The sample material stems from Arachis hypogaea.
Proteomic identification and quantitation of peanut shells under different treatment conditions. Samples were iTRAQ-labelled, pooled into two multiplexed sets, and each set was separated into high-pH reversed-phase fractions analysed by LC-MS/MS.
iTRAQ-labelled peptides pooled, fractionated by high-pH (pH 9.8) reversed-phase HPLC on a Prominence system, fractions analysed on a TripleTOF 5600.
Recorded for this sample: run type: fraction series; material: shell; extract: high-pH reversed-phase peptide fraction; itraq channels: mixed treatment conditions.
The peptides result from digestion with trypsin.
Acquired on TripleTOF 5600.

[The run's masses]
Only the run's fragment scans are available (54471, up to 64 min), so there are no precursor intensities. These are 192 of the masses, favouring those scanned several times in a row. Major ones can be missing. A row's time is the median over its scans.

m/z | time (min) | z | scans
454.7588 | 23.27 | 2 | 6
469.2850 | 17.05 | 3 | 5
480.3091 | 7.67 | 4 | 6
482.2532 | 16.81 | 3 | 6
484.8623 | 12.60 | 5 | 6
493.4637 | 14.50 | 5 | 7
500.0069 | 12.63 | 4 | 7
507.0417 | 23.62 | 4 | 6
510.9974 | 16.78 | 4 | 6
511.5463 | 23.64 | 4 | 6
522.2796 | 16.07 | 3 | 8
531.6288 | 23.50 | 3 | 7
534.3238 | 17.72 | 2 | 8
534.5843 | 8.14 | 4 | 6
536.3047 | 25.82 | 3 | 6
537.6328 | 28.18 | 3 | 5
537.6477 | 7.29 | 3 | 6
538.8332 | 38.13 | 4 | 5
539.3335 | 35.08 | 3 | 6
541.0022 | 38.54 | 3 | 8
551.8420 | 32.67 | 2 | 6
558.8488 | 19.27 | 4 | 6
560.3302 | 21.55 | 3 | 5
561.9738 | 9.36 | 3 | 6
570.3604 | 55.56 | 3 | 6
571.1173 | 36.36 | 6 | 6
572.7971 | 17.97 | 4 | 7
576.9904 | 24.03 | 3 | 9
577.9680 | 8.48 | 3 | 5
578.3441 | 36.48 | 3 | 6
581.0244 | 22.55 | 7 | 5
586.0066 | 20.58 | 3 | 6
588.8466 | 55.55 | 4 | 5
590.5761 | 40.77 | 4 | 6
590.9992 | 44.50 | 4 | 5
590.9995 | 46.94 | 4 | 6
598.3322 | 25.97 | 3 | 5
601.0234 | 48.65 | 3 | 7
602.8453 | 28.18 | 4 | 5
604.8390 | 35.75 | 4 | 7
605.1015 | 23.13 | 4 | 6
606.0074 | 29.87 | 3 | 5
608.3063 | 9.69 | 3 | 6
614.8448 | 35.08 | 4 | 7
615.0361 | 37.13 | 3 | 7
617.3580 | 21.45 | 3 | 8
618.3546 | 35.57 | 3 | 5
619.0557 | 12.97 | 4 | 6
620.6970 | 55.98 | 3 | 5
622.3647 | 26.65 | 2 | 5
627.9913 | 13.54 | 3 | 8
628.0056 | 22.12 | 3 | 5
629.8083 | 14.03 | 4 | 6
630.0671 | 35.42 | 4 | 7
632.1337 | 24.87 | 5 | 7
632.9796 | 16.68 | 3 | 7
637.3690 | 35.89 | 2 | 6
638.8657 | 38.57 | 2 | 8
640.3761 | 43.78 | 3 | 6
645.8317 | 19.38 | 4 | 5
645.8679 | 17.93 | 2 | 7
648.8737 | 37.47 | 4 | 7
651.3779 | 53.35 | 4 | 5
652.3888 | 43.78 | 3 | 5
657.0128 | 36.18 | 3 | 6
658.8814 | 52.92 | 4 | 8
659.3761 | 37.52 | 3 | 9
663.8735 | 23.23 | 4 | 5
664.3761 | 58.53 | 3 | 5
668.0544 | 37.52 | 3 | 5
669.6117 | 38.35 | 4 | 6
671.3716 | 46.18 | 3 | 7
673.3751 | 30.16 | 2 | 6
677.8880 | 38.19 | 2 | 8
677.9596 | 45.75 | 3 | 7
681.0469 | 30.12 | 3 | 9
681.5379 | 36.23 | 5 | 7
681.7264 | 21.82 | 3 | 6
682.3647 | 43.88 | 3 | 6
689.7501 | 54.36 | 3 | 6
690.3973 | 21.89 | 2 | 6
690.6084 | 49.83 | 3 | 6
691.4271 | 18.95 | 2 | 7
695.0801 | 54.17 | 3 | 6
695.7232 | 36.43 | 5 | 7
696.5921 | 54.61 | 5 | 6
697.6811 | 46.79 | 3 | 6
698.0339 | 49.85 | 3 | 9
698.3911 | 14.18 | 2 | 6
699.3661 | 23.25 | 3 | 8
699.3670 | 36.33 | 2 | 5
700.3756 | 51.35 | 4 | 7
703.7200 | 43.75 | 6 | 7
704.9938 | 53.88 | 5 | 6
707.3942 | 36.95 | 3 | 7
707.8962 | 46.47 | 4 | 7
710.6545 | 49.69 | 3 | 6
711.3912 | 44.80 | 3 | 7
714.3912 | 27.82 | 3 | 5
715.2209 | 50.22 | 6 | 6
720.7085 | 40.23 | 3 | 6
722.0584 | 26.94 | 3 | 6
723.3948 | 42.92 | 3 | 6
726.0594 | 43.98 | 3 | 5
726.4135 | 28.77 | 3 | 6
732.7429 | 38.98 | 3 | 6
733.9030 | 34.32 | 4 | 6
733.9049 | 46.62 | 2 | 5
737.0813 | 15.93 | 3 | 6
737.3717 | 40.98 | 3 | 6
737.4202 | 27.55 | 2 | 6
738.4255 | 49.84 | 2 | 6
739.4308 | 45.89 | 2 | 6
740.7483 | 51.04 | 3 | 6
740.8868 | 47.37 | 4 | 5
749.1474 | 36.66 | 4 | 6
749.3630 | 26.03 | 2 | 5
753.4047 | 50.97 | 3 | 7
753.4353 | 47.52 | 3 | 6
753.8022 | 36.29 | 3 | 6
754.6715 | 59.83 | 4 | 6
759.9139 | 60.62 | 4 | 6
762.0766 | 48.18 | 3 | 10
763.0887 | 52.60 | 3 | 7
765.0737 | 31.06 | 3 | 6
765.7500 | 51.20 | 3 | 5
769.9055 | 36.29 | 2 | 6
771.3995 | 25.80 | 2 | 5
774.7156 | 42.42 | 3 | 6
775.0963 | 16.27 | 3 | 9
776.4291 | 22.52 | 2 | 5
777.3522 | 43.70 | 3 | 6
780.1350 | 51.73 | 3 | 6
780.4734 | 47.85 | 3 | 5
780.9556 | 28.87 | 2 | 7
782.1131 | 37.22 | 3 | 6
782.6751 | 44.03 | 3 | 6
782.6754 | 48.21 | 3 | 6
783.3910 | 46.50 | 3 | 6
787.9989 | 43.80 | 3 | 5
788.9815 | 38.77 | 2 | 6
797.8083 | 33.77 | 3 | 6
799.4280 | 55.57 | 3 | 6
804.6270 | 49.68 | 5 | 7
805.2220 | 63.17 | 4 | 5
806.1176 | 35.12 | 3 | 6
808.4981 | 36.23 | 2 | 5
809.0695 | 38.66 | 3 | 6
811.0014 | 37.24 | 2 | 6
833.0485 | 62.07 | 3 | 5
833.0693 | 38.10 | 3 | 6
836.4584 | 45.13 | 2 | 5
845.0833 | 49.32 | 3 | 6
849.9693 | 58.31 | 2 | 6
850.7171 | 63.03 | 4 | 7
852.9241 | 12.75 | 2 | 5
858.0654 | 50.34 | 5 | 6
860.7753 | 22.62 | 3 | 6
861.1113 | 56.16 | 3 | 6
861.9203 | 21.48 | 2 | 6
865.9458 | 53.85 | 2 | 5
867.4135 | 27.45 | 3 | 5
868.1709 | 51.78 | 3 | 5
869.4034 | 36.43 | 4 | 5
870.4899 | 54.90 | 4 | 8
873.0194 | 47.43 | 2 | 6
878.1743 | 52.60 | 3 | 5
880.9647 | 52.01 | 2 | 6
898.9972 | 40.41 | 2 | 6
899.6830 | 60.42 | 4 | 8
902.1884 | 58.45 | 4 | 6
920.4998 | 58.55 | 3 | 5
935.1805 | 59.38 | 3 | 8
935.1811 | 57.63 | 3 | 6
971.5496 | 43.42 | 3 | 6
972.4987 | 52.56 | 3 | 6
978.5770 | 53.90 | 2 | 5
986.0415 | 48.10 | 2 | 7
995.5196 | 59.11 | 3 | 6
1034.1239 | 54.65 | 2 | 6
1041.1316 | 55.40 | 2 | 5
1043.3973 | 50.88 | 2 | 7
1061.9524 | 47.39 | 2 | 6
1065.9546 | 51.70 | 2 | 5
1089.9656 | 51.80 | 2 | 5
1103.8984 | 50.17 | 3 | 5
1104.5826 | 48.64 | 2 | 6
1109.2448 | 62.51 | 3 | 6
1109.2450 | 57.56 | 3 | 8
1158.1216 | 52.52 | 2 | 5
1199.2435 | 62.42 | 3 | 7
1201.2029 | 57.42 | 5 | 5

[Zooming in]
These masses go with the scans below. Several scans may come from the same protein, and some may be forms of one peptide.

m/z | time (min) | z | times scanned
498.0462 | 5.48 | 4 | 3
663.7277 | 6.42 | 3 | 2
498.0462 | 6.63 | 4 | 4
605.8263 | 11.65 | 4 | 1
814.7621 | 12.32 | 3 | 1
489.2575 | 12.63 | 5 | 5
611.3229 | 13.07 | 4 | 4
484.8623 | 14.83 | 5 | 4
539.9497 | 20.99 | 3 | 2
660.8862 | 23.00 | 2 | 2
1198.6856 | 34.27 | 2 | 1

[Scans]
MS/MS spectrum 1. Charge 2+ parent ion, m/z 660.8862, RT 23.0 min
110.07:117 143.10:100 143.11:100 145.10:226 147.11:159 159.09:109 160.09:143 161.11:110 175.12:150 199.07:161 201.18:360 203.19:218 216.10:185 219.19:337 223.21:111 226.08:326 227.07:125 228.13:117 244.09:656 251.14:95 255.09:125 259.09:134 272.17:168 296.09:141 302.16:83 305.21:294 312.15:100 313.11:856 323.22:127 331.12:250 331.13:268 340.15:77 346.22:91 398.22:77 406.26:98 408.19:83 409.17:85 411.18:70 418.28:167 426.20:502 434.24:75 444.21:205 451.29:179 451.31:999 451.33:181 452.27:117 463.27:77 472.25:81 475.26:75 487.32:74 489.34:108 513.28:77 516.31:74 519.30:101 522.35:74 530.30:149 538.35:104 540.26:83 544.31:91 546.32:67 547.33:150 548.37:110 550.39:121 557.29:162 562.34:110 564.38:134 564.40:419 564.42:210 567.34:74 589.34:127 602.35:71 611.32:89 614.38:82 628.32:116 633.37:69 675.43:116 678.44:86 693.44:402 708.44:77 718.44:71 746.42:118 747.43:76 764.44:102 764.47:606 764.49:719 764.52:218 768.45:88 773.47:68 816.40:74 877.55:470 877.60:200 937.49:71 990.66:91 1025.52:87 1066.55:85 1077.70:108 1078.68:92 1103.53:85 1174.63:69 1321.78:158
Marked peaks: a2 216.10 | b2-18 226.08 | b2-17 227.07 | b2 244.09 | cleaved tag 305.21 | b3-18 313.11 | b3 331.12 | b4-18 426.20 | b4 444.21 | y1 451.31 | y6-17^2+ 487.32 | b5-17 540.26 | b5 557.29 | y2 564.40 | y3-18 675.43 | y3 693.44 | y4 764.49 | y5 877.55 | y6 990.66 | y7 1077.70
Top hit: NESLIAELK[iTRAQ8plex]
Confidence: 99%

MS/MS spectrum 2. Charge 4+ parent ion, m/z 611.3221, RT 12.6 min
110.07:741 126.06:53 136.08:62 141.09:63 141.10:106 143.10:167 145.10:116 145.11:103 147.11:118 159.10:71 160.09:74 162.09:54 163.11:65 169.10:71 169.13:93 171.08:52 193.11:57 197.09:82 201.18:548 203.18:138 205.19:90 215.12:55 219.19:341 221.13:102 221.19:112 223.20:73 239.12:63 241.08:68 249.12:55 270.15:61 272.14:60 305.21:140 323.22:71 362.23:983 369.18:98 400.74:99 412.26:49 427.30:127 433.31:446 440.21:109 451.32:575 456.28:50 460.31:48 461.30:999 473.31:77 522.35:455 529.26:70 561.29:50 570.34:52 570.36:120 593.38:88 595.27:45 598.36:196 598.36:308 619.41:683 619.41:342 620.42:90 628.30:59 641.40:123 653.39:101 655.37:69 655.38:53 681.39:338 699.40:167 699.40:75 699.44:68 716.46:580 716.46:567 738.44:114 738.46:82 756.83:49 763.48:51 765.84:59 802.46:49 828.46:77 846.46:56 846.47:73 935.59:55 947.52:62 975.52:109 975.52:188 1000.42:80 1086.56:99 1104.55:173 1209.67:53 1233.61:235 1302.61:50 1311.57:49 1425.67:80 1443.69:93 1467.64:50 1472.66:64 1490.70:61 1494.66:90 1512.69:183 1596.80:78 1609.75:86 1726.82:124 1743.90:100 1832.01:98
Marked peaks: immonium H 110.07 | internal-PA-28 141.10 | internal-PA 169.10 | internal-TF 249.12 | cleaved tag 305.21 | b1 362.23 | a2 433.31 | y1 451.32 | b2 461.30 | y2 522.35 | a3 570.36 | b3 598.36 | y3 619.41 | b8^2+ 628.30 | b4-18 681.39 | b4 699.40 | y4-17 699.44 | y4 716.46 | b11^2+ 765.84 | b5-18 828.46 | b5 846.47 | a6 947.52 | b6 975.52 | b7-18 1086.56 | b7 1104.55 | b10-18 1425.67 | b10 1443.69 | b11-18 1512.69 | y12 1596.80 | b12-18 1609.75 | b13 1726.82 | y13 1743.90
Top hit: [iTRAQ8plex]-GVHTFEEESTSPVPPAK[iTRAQ8plex] and a sodium ion in place of a proton (+21.982 Da), position not fixed by the fragments
Confidence: 90%

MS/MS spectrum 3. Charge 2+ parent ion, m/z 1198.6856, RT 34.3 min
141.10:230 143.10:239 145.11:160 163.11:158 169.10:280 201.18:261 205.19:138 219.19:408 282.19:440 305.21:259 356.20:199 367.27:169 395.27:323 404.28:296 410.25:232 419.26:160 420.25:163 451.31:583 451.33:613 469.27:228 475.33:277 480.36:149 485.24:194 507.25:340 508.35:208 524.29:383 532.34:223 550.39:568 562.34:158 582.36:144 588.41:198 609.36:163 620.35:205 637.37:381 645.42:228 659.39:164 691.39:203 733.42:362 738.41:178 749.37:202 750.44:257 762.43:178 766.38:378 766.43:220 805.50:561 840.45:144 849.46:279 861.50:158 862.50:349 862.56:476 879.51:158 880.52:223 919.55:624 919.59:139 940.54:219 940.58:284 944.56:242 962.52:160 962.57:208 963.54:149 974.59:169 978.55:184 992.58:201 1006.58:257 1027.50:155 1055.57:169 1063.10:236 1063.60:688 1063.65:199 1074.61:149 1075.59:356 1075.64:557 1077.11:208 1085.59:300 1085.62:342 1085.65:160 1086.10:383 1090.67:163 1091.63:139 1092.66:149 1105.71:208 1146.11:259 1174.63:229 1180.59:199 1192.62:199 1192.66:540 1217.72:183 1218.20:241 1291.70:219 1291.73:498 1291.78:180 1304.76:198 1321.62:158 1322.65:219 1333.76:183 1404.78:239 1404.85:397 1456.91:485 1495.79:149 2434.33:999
Marked peaks: cleaved tag 305.21 | a4 367.27 | b4 395.27 | y1 451.31 | internal-IQNI 469.27 | b5 508.35 | y2 550.39 | b7-17 733.42 | b7 750.44 | y5 805.50 | y7 919.55 | b9-18 974.59 | b9 992.58 | y8 1006.58 | y9 1063.60 | y19-17^2+ 1077.11 | y19^2+ 1085.59 | y10-18 1174.63 | y10 1192.66 | y11 1291.73 | b12 1333.76 | y12 1404.78
Top hit: LIPAIQNIEIVEGSGGPGTVK[iTRAQ8plex]
Confidence: 99%

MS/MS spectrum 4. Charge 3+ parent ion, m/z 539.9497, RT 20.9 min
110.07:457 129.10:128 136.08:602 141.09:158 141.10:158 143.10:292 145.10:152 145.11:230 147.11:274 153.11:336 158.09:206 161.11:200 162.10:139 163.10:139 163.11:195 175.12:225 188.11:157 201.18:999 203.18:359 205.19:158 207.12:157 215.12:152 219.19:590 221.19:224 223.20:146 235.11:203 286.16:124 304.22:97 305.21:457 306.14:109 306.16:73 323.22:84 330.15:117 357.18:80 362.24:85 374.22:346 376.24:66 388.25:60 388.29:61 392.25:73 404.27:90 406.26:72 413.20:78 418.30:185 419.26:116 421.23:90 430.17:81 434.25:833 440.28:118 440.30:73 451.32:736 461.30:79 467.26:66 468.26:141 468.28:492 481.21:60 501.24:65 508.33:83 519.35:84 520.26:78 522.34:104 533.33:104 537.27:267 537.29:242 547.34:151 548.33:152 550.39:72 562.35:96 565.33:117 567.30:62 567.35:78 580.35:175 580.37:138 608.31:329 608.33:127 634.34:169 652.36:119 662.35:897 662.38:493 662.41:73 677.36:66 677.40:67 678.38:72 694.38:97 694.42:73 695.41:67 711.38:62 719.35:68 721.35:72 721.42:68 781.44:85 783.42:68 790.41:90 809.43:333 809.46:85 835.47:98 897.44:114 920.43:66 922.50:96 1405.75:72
Marked peaks: immonium Y 136.08 | y1-17 158.09 | y1 175.12 | y3-17 286.16 | y4-17 357.18 | y4 374.22 | a1 440.28 | b1 468.28 | y5-17 520.26 | y5 537.27 | b2 565.33 | y6 608.31 | b3-18 634.34 | b3 652.36 | b5 897.44
Top hit: [iTRAQ8plex]-YPSMNLAYAAGR
Confidence: 99%

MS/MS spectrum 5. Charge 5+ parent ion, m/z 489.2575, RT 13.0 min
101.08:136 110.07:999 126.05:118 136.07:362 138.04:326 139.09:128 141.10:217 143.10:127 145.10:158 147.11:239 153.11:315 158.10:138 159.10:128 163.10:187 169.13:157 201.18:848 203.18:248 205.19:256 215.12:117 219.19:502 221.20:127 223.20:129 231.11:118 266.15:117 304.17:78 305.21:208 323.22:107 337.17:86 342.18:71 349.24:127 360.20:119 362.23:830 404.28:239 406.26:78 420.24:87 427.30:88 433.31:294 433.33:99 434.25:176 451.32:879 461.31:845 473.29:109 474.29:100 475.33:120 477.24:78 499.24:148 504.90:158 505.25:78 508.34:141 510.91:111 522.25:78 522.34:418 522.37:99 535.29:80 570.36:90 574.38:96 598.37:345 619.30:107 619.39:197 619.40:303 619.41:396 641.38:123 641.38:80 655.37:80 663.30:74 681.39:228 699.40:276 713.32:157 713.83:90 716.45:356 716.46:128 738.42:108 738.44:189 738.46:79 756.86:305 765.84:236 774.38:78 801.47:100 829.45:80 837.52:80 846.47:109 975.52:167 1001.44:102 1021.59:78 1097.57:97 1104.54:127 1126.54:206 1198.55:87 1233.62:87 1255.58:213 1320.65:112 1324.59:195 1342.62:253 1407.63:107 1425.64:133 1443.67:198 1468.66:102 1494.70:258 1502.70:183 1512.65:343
Same neutral mass as scan 2, at another charge and at about the same time. A modification may sit on another residue here, which would move the fragments between the two sites. The peaks in common include that scan's b5, b6, b10, b11^2+, y1, y2, y3 and y4.
Marked peaks: immonium H 110.07 | internal-PPA 266.15 | cleaved tag 305.21 | b1 362.23 | a2 433.31 | y1 451.32 | b2 461.31 | y2 522.34 | a3 570.36 | b3 598.37 | b8-18^2+ 619.30 | y3 619.41 | b4-18 681.39 | b4 699.40 | b10-18^2+ 713.32 | y4 716.46 | b11-18^2+ 756.86 | b11^2+ 765.84 | b5 846.47 | b6 975.52 | b7 1126.54 | b8 1255.58 | b9-18 1324.59 | b9 1342.62 | b10-18 1425.64 | b10 1443.67 | b11-18 1512.65
Top hit: [iTRAQ8plex]-GVHTFEEESTSPVPPAK[iTRAQ8plex] with a sodium ion in place of a proton (+21.982 Da) (unlocalised)
Confidence: 90%

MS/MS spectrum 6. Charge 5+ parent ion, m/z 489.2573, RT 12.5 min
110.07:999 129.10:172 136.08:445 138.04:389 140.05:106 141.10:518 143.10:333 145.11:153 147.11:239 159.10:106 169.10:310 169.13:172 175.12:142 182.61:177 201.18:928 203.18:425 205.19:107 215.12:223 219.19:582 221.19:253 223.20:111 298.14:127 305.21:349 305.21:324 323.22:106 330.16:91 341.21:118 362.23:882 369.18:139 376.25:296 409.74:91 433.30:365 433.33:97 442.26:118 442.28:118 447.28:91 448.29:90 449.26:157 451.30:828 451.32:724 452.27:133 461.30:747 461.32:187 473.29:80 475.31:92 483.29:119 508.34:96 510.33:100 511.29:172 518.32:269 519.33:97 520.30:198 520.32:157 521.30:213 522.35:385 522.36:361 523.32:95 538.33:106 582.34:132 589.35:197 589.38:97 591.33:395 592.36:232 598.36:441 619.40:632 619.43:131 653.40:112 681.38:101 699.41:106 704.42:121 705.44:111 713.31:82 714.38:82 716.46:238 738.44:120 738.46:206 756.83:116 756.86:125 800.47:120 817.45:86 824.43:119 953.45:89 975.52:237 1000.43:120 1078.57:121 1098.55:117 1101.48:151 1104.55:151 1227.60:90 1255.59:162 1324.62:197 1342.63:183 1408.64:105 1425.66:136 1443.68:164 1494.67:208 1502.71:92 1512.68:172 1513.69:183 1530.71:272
Same precursor as scan 5 and at about the same time. A modification may sit on another residue here, which would move the fragments between the two sites. Shared peaks include scan 5's b6, b8, b9, b10, y1, y2, y3 and y4.
Marked peaks: immonium H 110.07 | cleaved tag 305.21 | b4-18^2+ 341.21 | b1 362.23 | a2 433.30 | y1 451.32 | b2 461.30 | y2 522.35 | b3 598.36 | y3 619.40 | b4 699.41 | y4 716.46 | b11-18^2+ 756.86 | b6 975.52 | b7 1104.55 | b8 1255.59 | b9-18 1324.62 | b9 1342.63 | b10-18 1425.66 | b10 1443.68 | a11 1502.71 | b11-18 1512.68 | b11-18 M+1 1513.69 | b11 1530.71
Top hit: [iTRAQ8plex]-GVHTFEEESTSPVPPAK[iTRAQ8plex] and a sodium ion in place of a proton (+21.982 Da), position not fixed by the fragments
Confidence: 90%

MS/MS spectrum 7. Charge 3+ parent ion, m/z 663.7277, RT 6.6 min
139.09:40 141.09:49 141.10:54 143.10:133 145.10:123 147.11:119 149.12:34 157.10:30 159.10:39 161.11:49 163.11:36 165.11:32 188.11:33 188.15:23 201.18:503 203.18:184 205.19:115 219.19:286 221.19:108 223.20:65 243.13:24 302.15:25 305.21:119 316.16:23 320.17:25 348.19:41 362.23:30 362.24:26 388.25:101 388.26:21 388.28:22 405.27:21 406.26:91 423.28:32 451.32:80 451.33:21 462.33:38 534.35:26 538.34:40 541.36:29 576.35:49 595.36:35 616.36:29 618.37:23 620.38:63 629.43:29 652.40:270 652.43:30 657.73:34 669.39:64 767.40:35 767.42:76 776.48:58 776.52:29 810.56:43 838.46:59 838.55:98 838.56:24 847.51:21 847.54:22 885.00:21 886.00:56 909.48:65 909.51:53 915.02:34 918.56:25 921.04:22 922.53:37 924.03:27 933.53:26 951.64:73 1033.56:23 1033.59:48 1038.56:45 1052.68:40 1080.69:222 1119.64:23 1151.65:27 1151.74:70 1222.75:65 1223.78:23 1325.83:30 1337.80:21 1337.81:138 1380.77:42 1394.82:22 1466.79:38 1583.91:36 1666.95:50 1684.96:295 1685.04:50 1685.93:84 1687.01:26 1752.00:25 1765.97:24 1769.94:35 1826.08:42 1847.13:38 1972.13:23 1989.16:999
Marked peaks: cleaved tag 305.21 | b1 406.26 | y1 451.32 | y2 538.34 | y3 595.36 | y4 652.40 | prec-18^3+ 657.73 | b7^2+ 669.39 | y5 767.42 | a2 810.56 | y6 838.46 | b2 838.56 | y7 909.51 | b3 951.64 | b4 1080.69 | b5 1151.74 | b6 1222.75 | b7 1337.80 | b8 1394.82 | y10 1583.91 | prec 1989.16
Top hit: [iTRAQ8plex]-TK[iTRAQ8plex]LEAADGGSK[iTRAQ8plex]
Confidence: 99%

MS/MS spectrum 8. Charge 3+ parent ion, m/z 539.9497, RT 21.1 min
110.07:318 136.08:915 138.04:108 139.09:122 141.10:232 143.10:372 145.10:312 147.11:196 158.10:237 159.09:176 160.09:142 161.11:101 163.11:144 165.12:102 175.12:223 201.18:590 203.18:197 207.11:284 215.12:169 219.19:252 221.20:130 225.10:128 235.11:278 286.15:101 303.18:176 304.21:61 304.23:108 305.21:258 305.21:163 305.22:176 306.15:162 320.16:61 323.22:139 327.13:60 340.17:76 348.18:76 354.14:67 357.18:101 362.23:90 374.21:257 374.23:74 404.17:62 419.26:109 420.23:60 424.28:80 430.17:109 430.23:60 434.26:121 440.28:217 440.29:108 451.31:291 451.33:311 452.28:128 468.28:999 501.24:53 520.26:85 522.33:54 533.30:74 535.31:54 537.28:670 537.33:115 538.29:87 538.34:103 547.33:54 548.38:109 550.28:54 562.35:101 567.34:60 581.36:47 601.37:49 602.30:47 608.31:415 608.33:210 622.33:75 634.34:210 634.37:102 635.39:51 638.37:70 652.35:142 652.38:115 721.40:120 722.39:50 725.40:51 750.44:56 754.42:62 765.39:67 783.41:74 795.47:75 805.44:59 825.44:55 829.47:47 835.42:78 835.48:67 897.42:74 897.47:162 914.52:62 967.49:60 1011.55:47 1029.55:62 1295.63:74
Same precursor as scan 4 and at about the same time. Shared peaks include scan 4's b1, b3, y1, y4, y5 and y6.
Marked peaks: immonium Y 136.08 | y1-17 158.10 | y1 175.12 | y3-17 286.15 | y3 303.18 | cleaved tag 305.21 | internal-AYA 306.15 | y4 374.21 | a1 440.28 | b1 468.28 | y5-17 520.26 | y5 537.28 | a2 537.33 | y6 608.31 | b3-18 634.34 | b3 652.35 | y7 721.40 | b4-18 765.39 | b4 783.41
Top hit: [iTRAQ8plex]-YPSMNLAYAAGR
Confidence: 99%

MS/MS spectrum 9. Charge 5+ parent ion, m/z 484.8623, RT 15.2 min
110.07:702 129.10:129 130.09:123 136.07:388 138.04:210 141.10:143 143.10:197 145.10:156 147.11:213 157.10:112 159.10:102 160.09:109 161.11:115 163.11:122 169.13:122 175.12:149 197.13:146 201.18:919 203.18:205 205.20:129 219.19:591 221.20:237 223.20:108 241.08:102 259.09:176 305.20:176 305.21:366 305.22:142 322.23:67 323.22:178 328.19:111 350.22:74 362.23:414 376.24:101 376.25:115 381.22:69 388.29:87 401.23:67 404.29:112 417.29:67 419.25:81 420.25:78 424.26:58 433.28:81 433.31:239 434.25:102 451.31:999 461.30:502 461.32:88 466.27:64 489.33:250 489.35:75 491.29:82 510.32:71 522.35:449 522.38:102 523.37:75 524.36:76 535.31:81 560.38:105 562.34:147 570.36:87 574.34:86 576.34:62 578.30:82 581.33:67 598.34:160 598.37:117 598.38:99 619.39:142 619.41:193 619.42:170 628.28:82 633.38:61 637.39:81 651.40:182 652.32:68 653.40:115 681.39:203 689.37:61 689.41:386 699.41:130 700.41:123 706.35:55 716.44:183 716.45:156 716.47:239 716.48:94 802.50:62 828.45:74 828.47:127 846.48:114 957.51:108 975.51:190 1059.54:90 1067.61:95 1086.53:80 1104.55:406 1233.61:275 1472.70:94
Compared with scan 6, this peptide measures about 21.97 Da lighter. Shared peaks include scan 6's b3, b4, b6, b7, y1, y2, y3 and y4. Moved by the same mass: scan 6's b8 to 1233.61.
Marked peaks: immonium H 110.07 | y4-17^2+ 350.22 | b1 362.23 | a2 433.31 | y1 451.31 | b2 461.30 | y2 522.35 | a3 570.36 | b3 598.37 | y3 619.41 | b4-18 681.39 | b4 699.41 | y4 716.45 | b5-18 828.47 | b5 846.48 | b6-18 957.51 | b6 975.51 | b7-18 1086.53 | b7 1104.55 | b8 1233.61
Top hit: [iTRAQ8plex]-GVHTFEEESTSPVPPAK[iTRAQ8plex]
Confidence: 99%

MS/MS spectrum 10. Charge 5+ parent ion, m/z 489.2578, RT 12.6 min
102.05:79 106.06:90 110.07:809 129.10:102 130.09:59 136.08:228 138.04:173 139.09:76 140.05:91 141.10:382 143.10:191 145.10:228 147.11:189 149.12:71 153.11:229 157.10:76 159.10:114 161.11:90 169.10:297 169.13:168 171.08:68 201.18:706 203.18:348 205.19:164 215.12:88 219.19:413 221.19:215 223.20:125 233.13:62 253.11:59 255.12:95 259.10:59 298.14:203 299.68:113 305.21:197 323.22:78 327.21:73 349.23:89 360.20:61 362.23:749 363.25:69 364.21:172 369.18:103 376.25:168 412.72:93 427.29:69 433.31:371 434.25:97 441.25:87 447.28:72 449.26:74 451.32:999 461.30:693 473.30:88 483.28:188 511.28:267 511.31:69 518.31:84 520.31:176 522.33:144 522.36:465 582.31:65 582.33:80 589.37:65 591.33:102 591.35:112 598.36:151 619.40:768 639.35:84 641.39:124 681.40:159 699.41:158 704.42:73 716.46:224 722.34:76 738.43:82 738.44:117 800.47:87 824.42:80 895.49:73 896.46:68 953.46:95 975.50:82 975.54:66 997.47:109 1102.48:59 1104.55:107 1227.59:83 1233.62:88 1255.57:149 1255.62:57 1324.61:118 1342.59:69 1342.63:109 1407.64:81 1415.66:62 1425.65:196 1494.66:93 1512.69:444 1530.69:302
The same precursor as scan 5 and at about the same time. A modification may sit on another residue here, which would move the fragments between the two sites. The peaks in common include scan 5's b4, b6, b8, b9, y1, y2, y3 and y4.
Marked peaks: immonium E 102.05 | immonium H 110.07 | internal-PA-28 141.10 | internal-PA 169.10 | b3^2+ 299.68 | b1 362.23 | a2 433.31 | y1 451.32 | b2 461.30 | y2 522.36 | b3 598.36 | y3 619.40 | b4-18 681.40 | b4 699.41 | y4 716.46 | b10^2+ 722.34 | b6 975.50 | b7 1104.55 | a8 1227.59 | b8 1255.57 | b9-18 1324.61 | b9 1342.63 | b10-18 1425.65 | b11-18 1512.69 | b11 1530.69
Top hit: [iTRAQ8plex]-GVHTFEEESTSPVPPAK[iTRAQ8plex], carrying a sodium ion in place of a proton (+21.982 Da) at an undetermined site
Confidence: 90%

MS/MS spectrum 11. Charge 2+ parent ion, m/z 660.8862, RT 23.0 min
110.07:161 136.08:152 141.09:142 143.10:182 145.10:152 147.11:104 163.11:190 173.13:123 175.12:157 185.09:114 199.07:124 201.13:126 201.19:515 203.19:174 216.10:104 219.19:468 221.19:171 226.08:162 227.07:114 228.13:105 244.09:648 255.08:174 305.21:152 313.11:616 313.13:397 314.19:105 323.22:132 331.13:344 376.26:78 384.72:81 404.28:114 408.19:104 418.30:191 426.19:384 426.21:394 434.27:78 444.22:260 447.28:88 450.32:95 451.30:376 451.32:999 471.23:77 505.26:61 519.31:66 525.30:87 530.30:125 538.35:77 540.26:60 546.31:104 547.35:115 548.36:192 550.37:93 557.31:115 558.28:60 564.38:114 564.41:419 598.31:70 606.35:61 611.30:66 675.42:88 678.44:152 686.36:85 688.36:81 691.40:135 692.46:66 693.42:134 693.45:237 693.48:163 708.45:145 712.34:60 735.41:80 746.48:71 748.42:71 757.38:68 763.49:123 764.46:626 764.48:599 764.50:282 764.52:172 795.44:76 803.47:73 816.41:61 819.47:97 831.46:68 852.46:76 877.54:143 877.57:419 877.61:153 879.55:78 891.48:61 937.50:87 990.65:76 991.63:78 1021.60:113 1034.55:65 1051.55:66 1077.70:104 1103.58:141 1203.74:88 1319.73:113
Same precursor as scan 1 and at about the same time. The peaks in common include scan 1's b3, b4, y1, y3, y4, y5, y6 and y7.
Marked peaks: a2 216.10 | b2-18 226.08 | b2-17 227.07 | b2 244.09 | b3-18 313.11 | b3 331.13 | b4-18 426.19 | b4 444.22 | y1 451.32 | b5-17 540.26 | y2 564.41 | b6-17 611.30 | y3-18 675.42 | y3 693.45 | y4-18 746.48 | b7 757.38 | y4 764.48 | b8-18 852.46 | y5 877.57 | y6 990.65 | y7 1077.70
Top hit: NESLIAELK[iTRAQ8plex]
Confidence: 99%

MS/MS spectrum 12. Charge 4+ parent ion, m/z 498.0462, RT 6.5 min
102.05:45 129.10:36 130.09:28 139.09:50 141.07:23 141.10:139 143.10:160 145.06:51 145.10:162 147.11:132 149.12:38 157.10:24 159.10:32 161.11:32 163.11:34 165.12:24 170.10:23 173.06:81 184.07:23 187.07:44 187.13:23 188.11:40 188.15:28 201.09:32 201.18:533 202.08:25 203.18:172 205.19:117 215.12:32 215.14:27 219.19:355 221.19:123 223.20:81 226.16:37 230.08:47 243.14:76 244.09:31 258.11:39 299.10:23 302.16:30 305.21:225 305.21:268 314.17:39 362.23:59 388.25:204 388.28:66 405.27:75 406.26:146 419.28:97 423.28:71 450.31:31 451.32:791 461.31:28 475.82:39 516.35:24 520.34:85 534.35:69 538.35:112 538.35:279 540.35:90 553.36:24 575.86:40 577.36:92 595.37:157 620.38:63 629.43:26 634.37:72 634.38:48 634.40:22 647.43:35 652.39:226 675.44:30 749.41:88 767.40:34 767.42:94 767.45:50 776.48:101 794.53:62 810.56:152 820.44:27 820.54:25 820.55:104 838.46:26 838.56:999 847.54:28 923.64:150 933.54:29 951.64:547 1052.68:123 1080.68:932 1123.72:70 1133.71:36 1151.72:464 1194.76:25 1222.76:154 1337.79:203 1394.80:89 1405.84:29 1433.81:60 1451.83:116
The same neutral mass as scan 7, in a different charge state and at about the same time. Shared peaks include scan 7's b7, b8, y1, y2, y3, y4, y5 and y6.
Marked peaks: immonium E 102.05 | internal-GS 145.06 | internal-DG 173.06 | internal-GGS-18 184.07 | internal-AD 187.07 | internal-EA 201.09 | internal-GGS 202.08 | internal-LE-28 215.14 | y1^2+ 226.16 | internal-DGG 230.08 | internal-LE 243.14 | internal-ADG 244.09 | internal-AAD 258.11 | cleaved tag 305.21 | internal-LEA 314.17 | b1 406.26 | y1 451.32 | y2-18 520.34 | y2 538.35 | y3-18 577.36 | y3 595.37 | y4-18 634.38 | y4 652.39 | internal-K[iTRAQ8plex]LE 675.44 | y5-18 749.41 | y5 767.42 | a2 810.56 | y6-18 820.44 | b2-18 820.55 | y6 838.46 | b2 838.56 | a3 923.64 | b3 951.64 | b4 1080.68 | a5 1123.72 | b5-18 1133.71 | b5 1151.72 | a6 1194.76 | b6 1222.76 | b7 1337.79 | b8 1394.80 | b9-18 1433.81 | b9 1451.83
Top hit: [iTRAQ8plex]-TK[iTRAQ8plex]LEAADGGSK[iTRAQ8plex]
Confidence: 99%

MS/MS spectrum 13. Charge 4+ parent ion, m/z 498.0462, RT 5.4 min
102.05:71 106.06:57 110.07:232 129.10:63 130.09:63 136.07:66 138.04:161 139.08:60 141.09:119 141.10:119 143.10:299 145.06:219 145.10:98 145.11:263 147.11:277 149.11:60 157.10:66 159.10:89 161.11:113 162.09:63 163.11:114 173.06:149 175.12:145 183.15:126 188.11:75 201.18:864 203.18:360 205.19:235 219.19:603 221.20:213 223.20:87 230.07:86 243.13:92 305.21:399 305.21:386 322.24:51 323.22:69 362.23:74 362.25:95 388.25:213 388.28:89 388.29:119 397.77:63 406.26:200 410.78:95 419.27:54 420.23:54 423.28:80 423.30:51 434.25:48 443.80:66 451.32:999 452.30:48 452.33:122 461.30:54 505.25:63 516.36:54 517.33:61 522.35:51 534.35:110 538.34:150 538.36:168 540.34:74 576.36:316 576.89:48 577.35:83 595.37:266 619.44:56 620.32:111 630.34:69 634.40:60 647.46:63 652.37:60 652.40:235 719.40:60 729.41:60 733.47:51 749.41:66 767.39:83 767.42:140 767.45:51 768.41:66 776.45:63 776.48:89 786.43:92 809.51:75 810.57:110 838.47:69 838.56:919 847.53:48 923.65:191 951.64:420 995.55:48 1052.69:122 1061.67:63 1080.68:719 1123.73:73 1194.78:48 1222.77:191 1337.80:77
Same precursor as scan 12. The peaks in common include that scan's b6, b7, y1, y2, y3, y4, y5 and y6.
Marked peaks: immonium E 102.05 | internal-DGG 230.07 | cleaved tag 305.21 | b1 406.26 | b2-18^2+ 410.78 | y1 451.32 | y2 538.36 | b5^2+ 576.36 | y3-18 577.35 | y3 595.37 | y4 652.40 | y5-18 749.41 | y5 767.42 | a2 810.57 | y6 838.47 | b2 838.56 | a3 923.65 | b3 951.64 | a4 1052.69 | b4 1080.68 | b6 1222.77 | b7 1337.80
Top hit: [iTRAQ8plex]-TK[iTRAQ8plex]LEAADGGSK[iTRAQ8plex]
Confidence: 99%

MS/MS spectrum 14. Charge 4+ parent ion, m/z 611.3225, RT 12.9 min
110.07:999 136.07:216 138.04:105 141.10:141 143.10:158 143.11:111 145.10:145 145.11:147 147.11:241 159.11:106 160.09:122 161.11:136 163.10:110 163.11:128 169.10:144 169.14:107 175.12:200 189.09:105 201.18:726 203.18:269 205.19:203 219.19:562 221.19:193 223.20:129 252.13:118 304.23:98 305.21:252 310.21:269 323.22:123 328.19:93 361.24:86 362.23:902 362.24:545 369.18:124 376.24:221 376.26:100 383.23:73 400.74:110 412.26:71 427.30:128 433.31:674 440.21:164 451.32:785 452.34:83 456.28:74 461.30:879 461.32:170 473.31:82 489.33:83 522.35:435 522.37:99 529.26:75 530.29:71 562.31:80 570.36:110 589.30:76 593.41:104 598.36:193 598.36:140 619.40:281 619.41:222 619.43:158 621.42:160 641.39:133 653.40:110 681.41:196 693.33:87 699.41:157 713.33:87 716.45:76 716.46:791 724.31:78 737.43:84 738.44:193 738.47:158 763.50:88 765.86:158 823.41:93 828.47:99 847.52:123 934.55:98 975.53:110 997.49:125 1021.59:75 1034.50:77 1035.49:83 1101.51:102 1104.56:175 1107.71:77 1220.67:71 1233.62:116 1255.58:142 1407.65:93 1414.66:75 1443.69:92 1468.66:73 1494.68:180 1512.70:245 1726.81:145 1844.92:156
The same precursor as scan 2 and at about the same time. Recurring here: that scan's b7, b10, b11^2+, b13, y1, y2, y3 and y4.
Marked peaks: immonium H 110.07 | internal-PA 169.10 | y3^2+ 310.21 | b1 362.24 | a2 433.31 | y1 451.32 | b2 461.30 | y2 522.35 | a3 570.36 | b3 598.36 | y3 619.41 | b4-18 681.41 | b4 699.41 | b10-18^2+ 713.33 | y4 716.46 | b11^2+ 765.86 | b5-18 828.47 | b6 975.53 | b7 1104.56 | b8 1255.58 | b10 1443.69 | b11-18 1512.70 | b13 1726.81 | y14 1844.92
Top hit: [iTRAQ8plex]-GVHTFEEESTSPVPPAK[iTRAQ8plex] with a sodium ion in place of a proton (+21.982 Da); the site is not settled
Confidence: 90%

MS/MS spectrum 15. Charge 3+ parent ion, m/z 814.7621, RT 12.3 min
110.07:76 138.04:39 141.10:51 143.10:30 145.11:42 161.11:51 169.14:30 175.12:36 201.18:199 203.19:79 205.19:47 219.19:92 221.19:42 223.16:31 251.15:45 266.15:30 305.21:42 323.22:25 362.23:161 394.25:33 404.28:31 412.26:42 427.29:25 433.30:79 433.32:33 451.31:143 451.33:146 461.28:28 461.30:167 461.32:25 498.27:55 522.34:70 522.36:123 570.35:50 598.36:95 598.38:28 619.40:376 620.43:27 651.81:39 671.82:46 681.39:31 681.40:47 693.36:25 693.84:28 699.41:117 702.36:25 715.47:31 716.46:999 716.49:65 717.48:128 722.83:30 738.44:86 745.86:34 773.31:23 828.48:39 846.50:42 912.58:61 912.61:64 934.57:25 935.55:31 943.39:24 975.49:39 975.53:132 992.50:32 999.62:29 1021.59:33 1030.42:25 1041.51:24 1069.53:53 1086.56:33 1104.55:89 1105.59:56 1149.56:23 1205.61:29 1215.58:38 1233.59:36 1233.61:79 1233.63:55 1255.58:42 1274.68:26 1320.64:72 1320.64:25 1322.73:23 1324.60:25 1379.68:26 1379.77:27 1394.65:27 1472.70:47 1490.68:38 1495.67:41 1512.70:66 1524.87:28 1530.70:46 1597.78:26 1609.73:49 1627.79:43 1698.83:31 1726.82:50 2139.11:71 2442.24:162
Same neutral mass as scan 14, at another charge. Shared peaks include scan 14's b6, b7, b8, b13, y1, y2, y3 and y4.
Marked peaks: immonium H 110.07 | cleaved tag 305.21 | b1 362.23 | a2 433.30 | y1 451.31 | b2 461.30 | y2 522.36 | b3 598.36 | y3 619.40 | b9^2+ 671.82 | b4-18 681.40 | b4 699.41 | y4 716.46 | b5-18 828.48 | y6 912.58 | b6 975.53 | y7 999.62 | b7-18 1086.56 | b7 1104.55 | b8 1255.58 | b9-18 1324.60 | b11-18 1512.70 | b11 1530.70 | b12-18 1609.73 | a13 1698.83 | b13 1726.82
Top hit: [iTRAQ8plex]-GVHTFEEESTSPVPPAK[iTRAQ8plex] plus a sodium ion in place of a proton (+21.982 Da), site not determined
Confidence: 90%

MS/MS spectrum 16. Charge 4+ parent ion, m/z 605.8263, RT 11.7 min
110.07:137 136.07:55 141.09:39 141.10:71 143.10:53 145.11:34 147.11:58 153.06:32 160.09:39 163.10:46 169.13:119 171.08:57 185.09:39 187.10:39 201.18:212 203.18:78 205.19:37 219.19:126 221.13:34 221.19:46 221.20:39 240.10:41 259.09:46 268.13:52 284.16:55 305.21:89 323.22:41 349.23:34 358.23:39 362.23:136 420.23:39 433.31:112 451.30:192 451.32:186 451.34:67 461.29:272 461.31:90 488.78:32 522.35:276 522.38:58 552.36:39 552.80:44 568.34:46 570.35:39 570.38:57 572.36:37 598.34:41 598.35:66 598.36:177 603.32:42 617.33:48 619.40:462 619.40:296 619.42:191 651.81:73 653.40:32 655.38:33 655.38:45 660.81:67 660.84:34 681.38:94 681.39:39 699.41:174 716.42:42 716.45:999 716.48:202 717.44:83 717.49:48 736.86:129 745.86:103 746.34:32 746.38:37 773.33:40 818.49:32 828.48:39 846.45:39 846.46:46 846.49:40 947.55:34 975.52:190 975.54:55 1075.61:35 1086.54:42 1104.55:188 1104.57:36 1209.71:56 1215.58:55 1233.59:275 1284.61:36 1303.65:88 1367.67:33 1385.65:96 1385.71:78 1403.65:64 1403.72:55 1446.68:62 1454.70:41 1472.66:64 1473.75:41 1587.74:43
Same neutral mass as scan 9, at another charge, but 4 min earlier. Shared peaks include that scan's b5, b6, b7, b8, y1, y2, y3 and y4.
Marked peaks: immonium H 110.07 | internal-SP 185.09 | cleaved tag 305.21 | b1 362.23 | a2 433.31 | y1 451.32 | y2 522.35 | a3 570.38 | b3 598.36 | y3 619.40 | b9-18^2+ 651.81 | b9^2+ 660.81 | b4-18 681.39 | b4 699.41 | y4 716.45 | b11-18^2+ 745.86 | b5-18 828.48 | b5 846.49 | b6 975.52 | b7-18 1086.54 | b7 1104.57 | b8-18 1215.58 | b8 1233.59 | b10-18 1403.65 | b12-18 1587.74
Top hit: [iTRAQ8plex]-GVHTFEEESTSPVPPAK[iTRAQ8plex]
Confidence: 99%

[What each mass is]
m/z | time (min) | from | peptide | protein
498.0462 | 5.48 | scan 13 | [iTRAQ8plex]-TK[iTRAQ8plex]LEAADGGSK[iTRAQ8plex] | Bet v I/Major latex protein domain-containing protein (A0A444ZFF7)
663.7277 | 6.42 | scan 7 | [iTRAQ8plex]-TK[iTRAQ8plex]LEAADGGSK[iTRAQ8plex] | Bet v I/Major latex protein domain-containing protein (A0A444ZFF7)
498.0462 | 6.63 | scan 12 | [iTRAQ8plex]-TK[iTRAQ8plex]LEAADGGSK[iTRAQ8plex] | Bet v I/Major latex protein domain-containing protein (A0A444ZFF7)
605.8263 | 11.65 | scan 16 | [iTRAQ8plex]-GVHTFEEESTSPVPPAK[iTRAQ8plex] | Bet v I/Major latex protein domain-containing protein (A0A444ZFF7)
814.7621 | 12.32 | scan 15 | [iTRAQ8plex]-GVHTFEEESTSPVPPAK[iTRAQ8plex] + a sodium ion in place of a proton (+21.982 Da) (site open) | Bet v I/Major latex protein domain-containing protein (A0A444ZFF7)
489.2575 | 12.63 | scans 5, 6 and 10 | [iTRAQ8plex]-GVHTFEEESTSPVPPAK[iTRAQ8plex] with a sodium ion in place of a proton (+21.982 Da) (unlocalised) | Bet v I/Major latex protein domain-containing protein (A0A444ZFF7)
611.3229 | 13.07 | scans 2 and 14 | [iTRAQ8plex]-GVHTFEEESTSPVPPAK[iTRAQ8plex], carrying a sodium ion in place of a proton (+21.982 Da) at an undetermined site | Bet v I/Major latex protein domain-containing protein (A0A444ZFF7)
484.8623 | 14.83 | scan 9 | [iTRAQ8plex]-GVHTFEEESTSPVPPAK[iTRAQ8plex] | Bet v I/Major latex protein domain-containing protein (A0A444ZFF7)
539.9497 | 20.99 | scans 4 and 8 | [iTRAQ8plex]-YPSMNLAYAAGR | 1-deoxy-D-xylulose-5-phosphate reductoisomerase (A0A445EQ23)
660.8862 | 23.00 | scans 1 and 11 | NESLIAELK[iTRAQ8plex] | 1-deoxy-D-xylulose-5-phosphate reductoisomerase (A0A445EQ23)
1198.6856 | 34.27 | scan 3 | LIPAIQNIEIVEGSGGPGTVK[iTRAQ8plex] | Bet v I/Major latex protein domain-containing protein (A0A444ZFF7)

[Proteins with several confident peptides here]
- Scans 1, 4, 8 and 11: 2 peptides of 1-deoxy-D-xylulose-5-phosphate reductoisomerase (Ahy_A01g001970, A0A445EQ23). These scans cover residues 133-141 and 383-394 of its 473 residues.
- Scans 2, 3, 5, 6, 7, 9, 10, 12, 13, 14, 15 and 16: 3 peptides of Bet v I/Major latex protein domain-containing protein (Ahy_B04g070188, A0A444ZFF7). These scans cover residues 2-18, 34-54 and 102-112 of its 153 residues.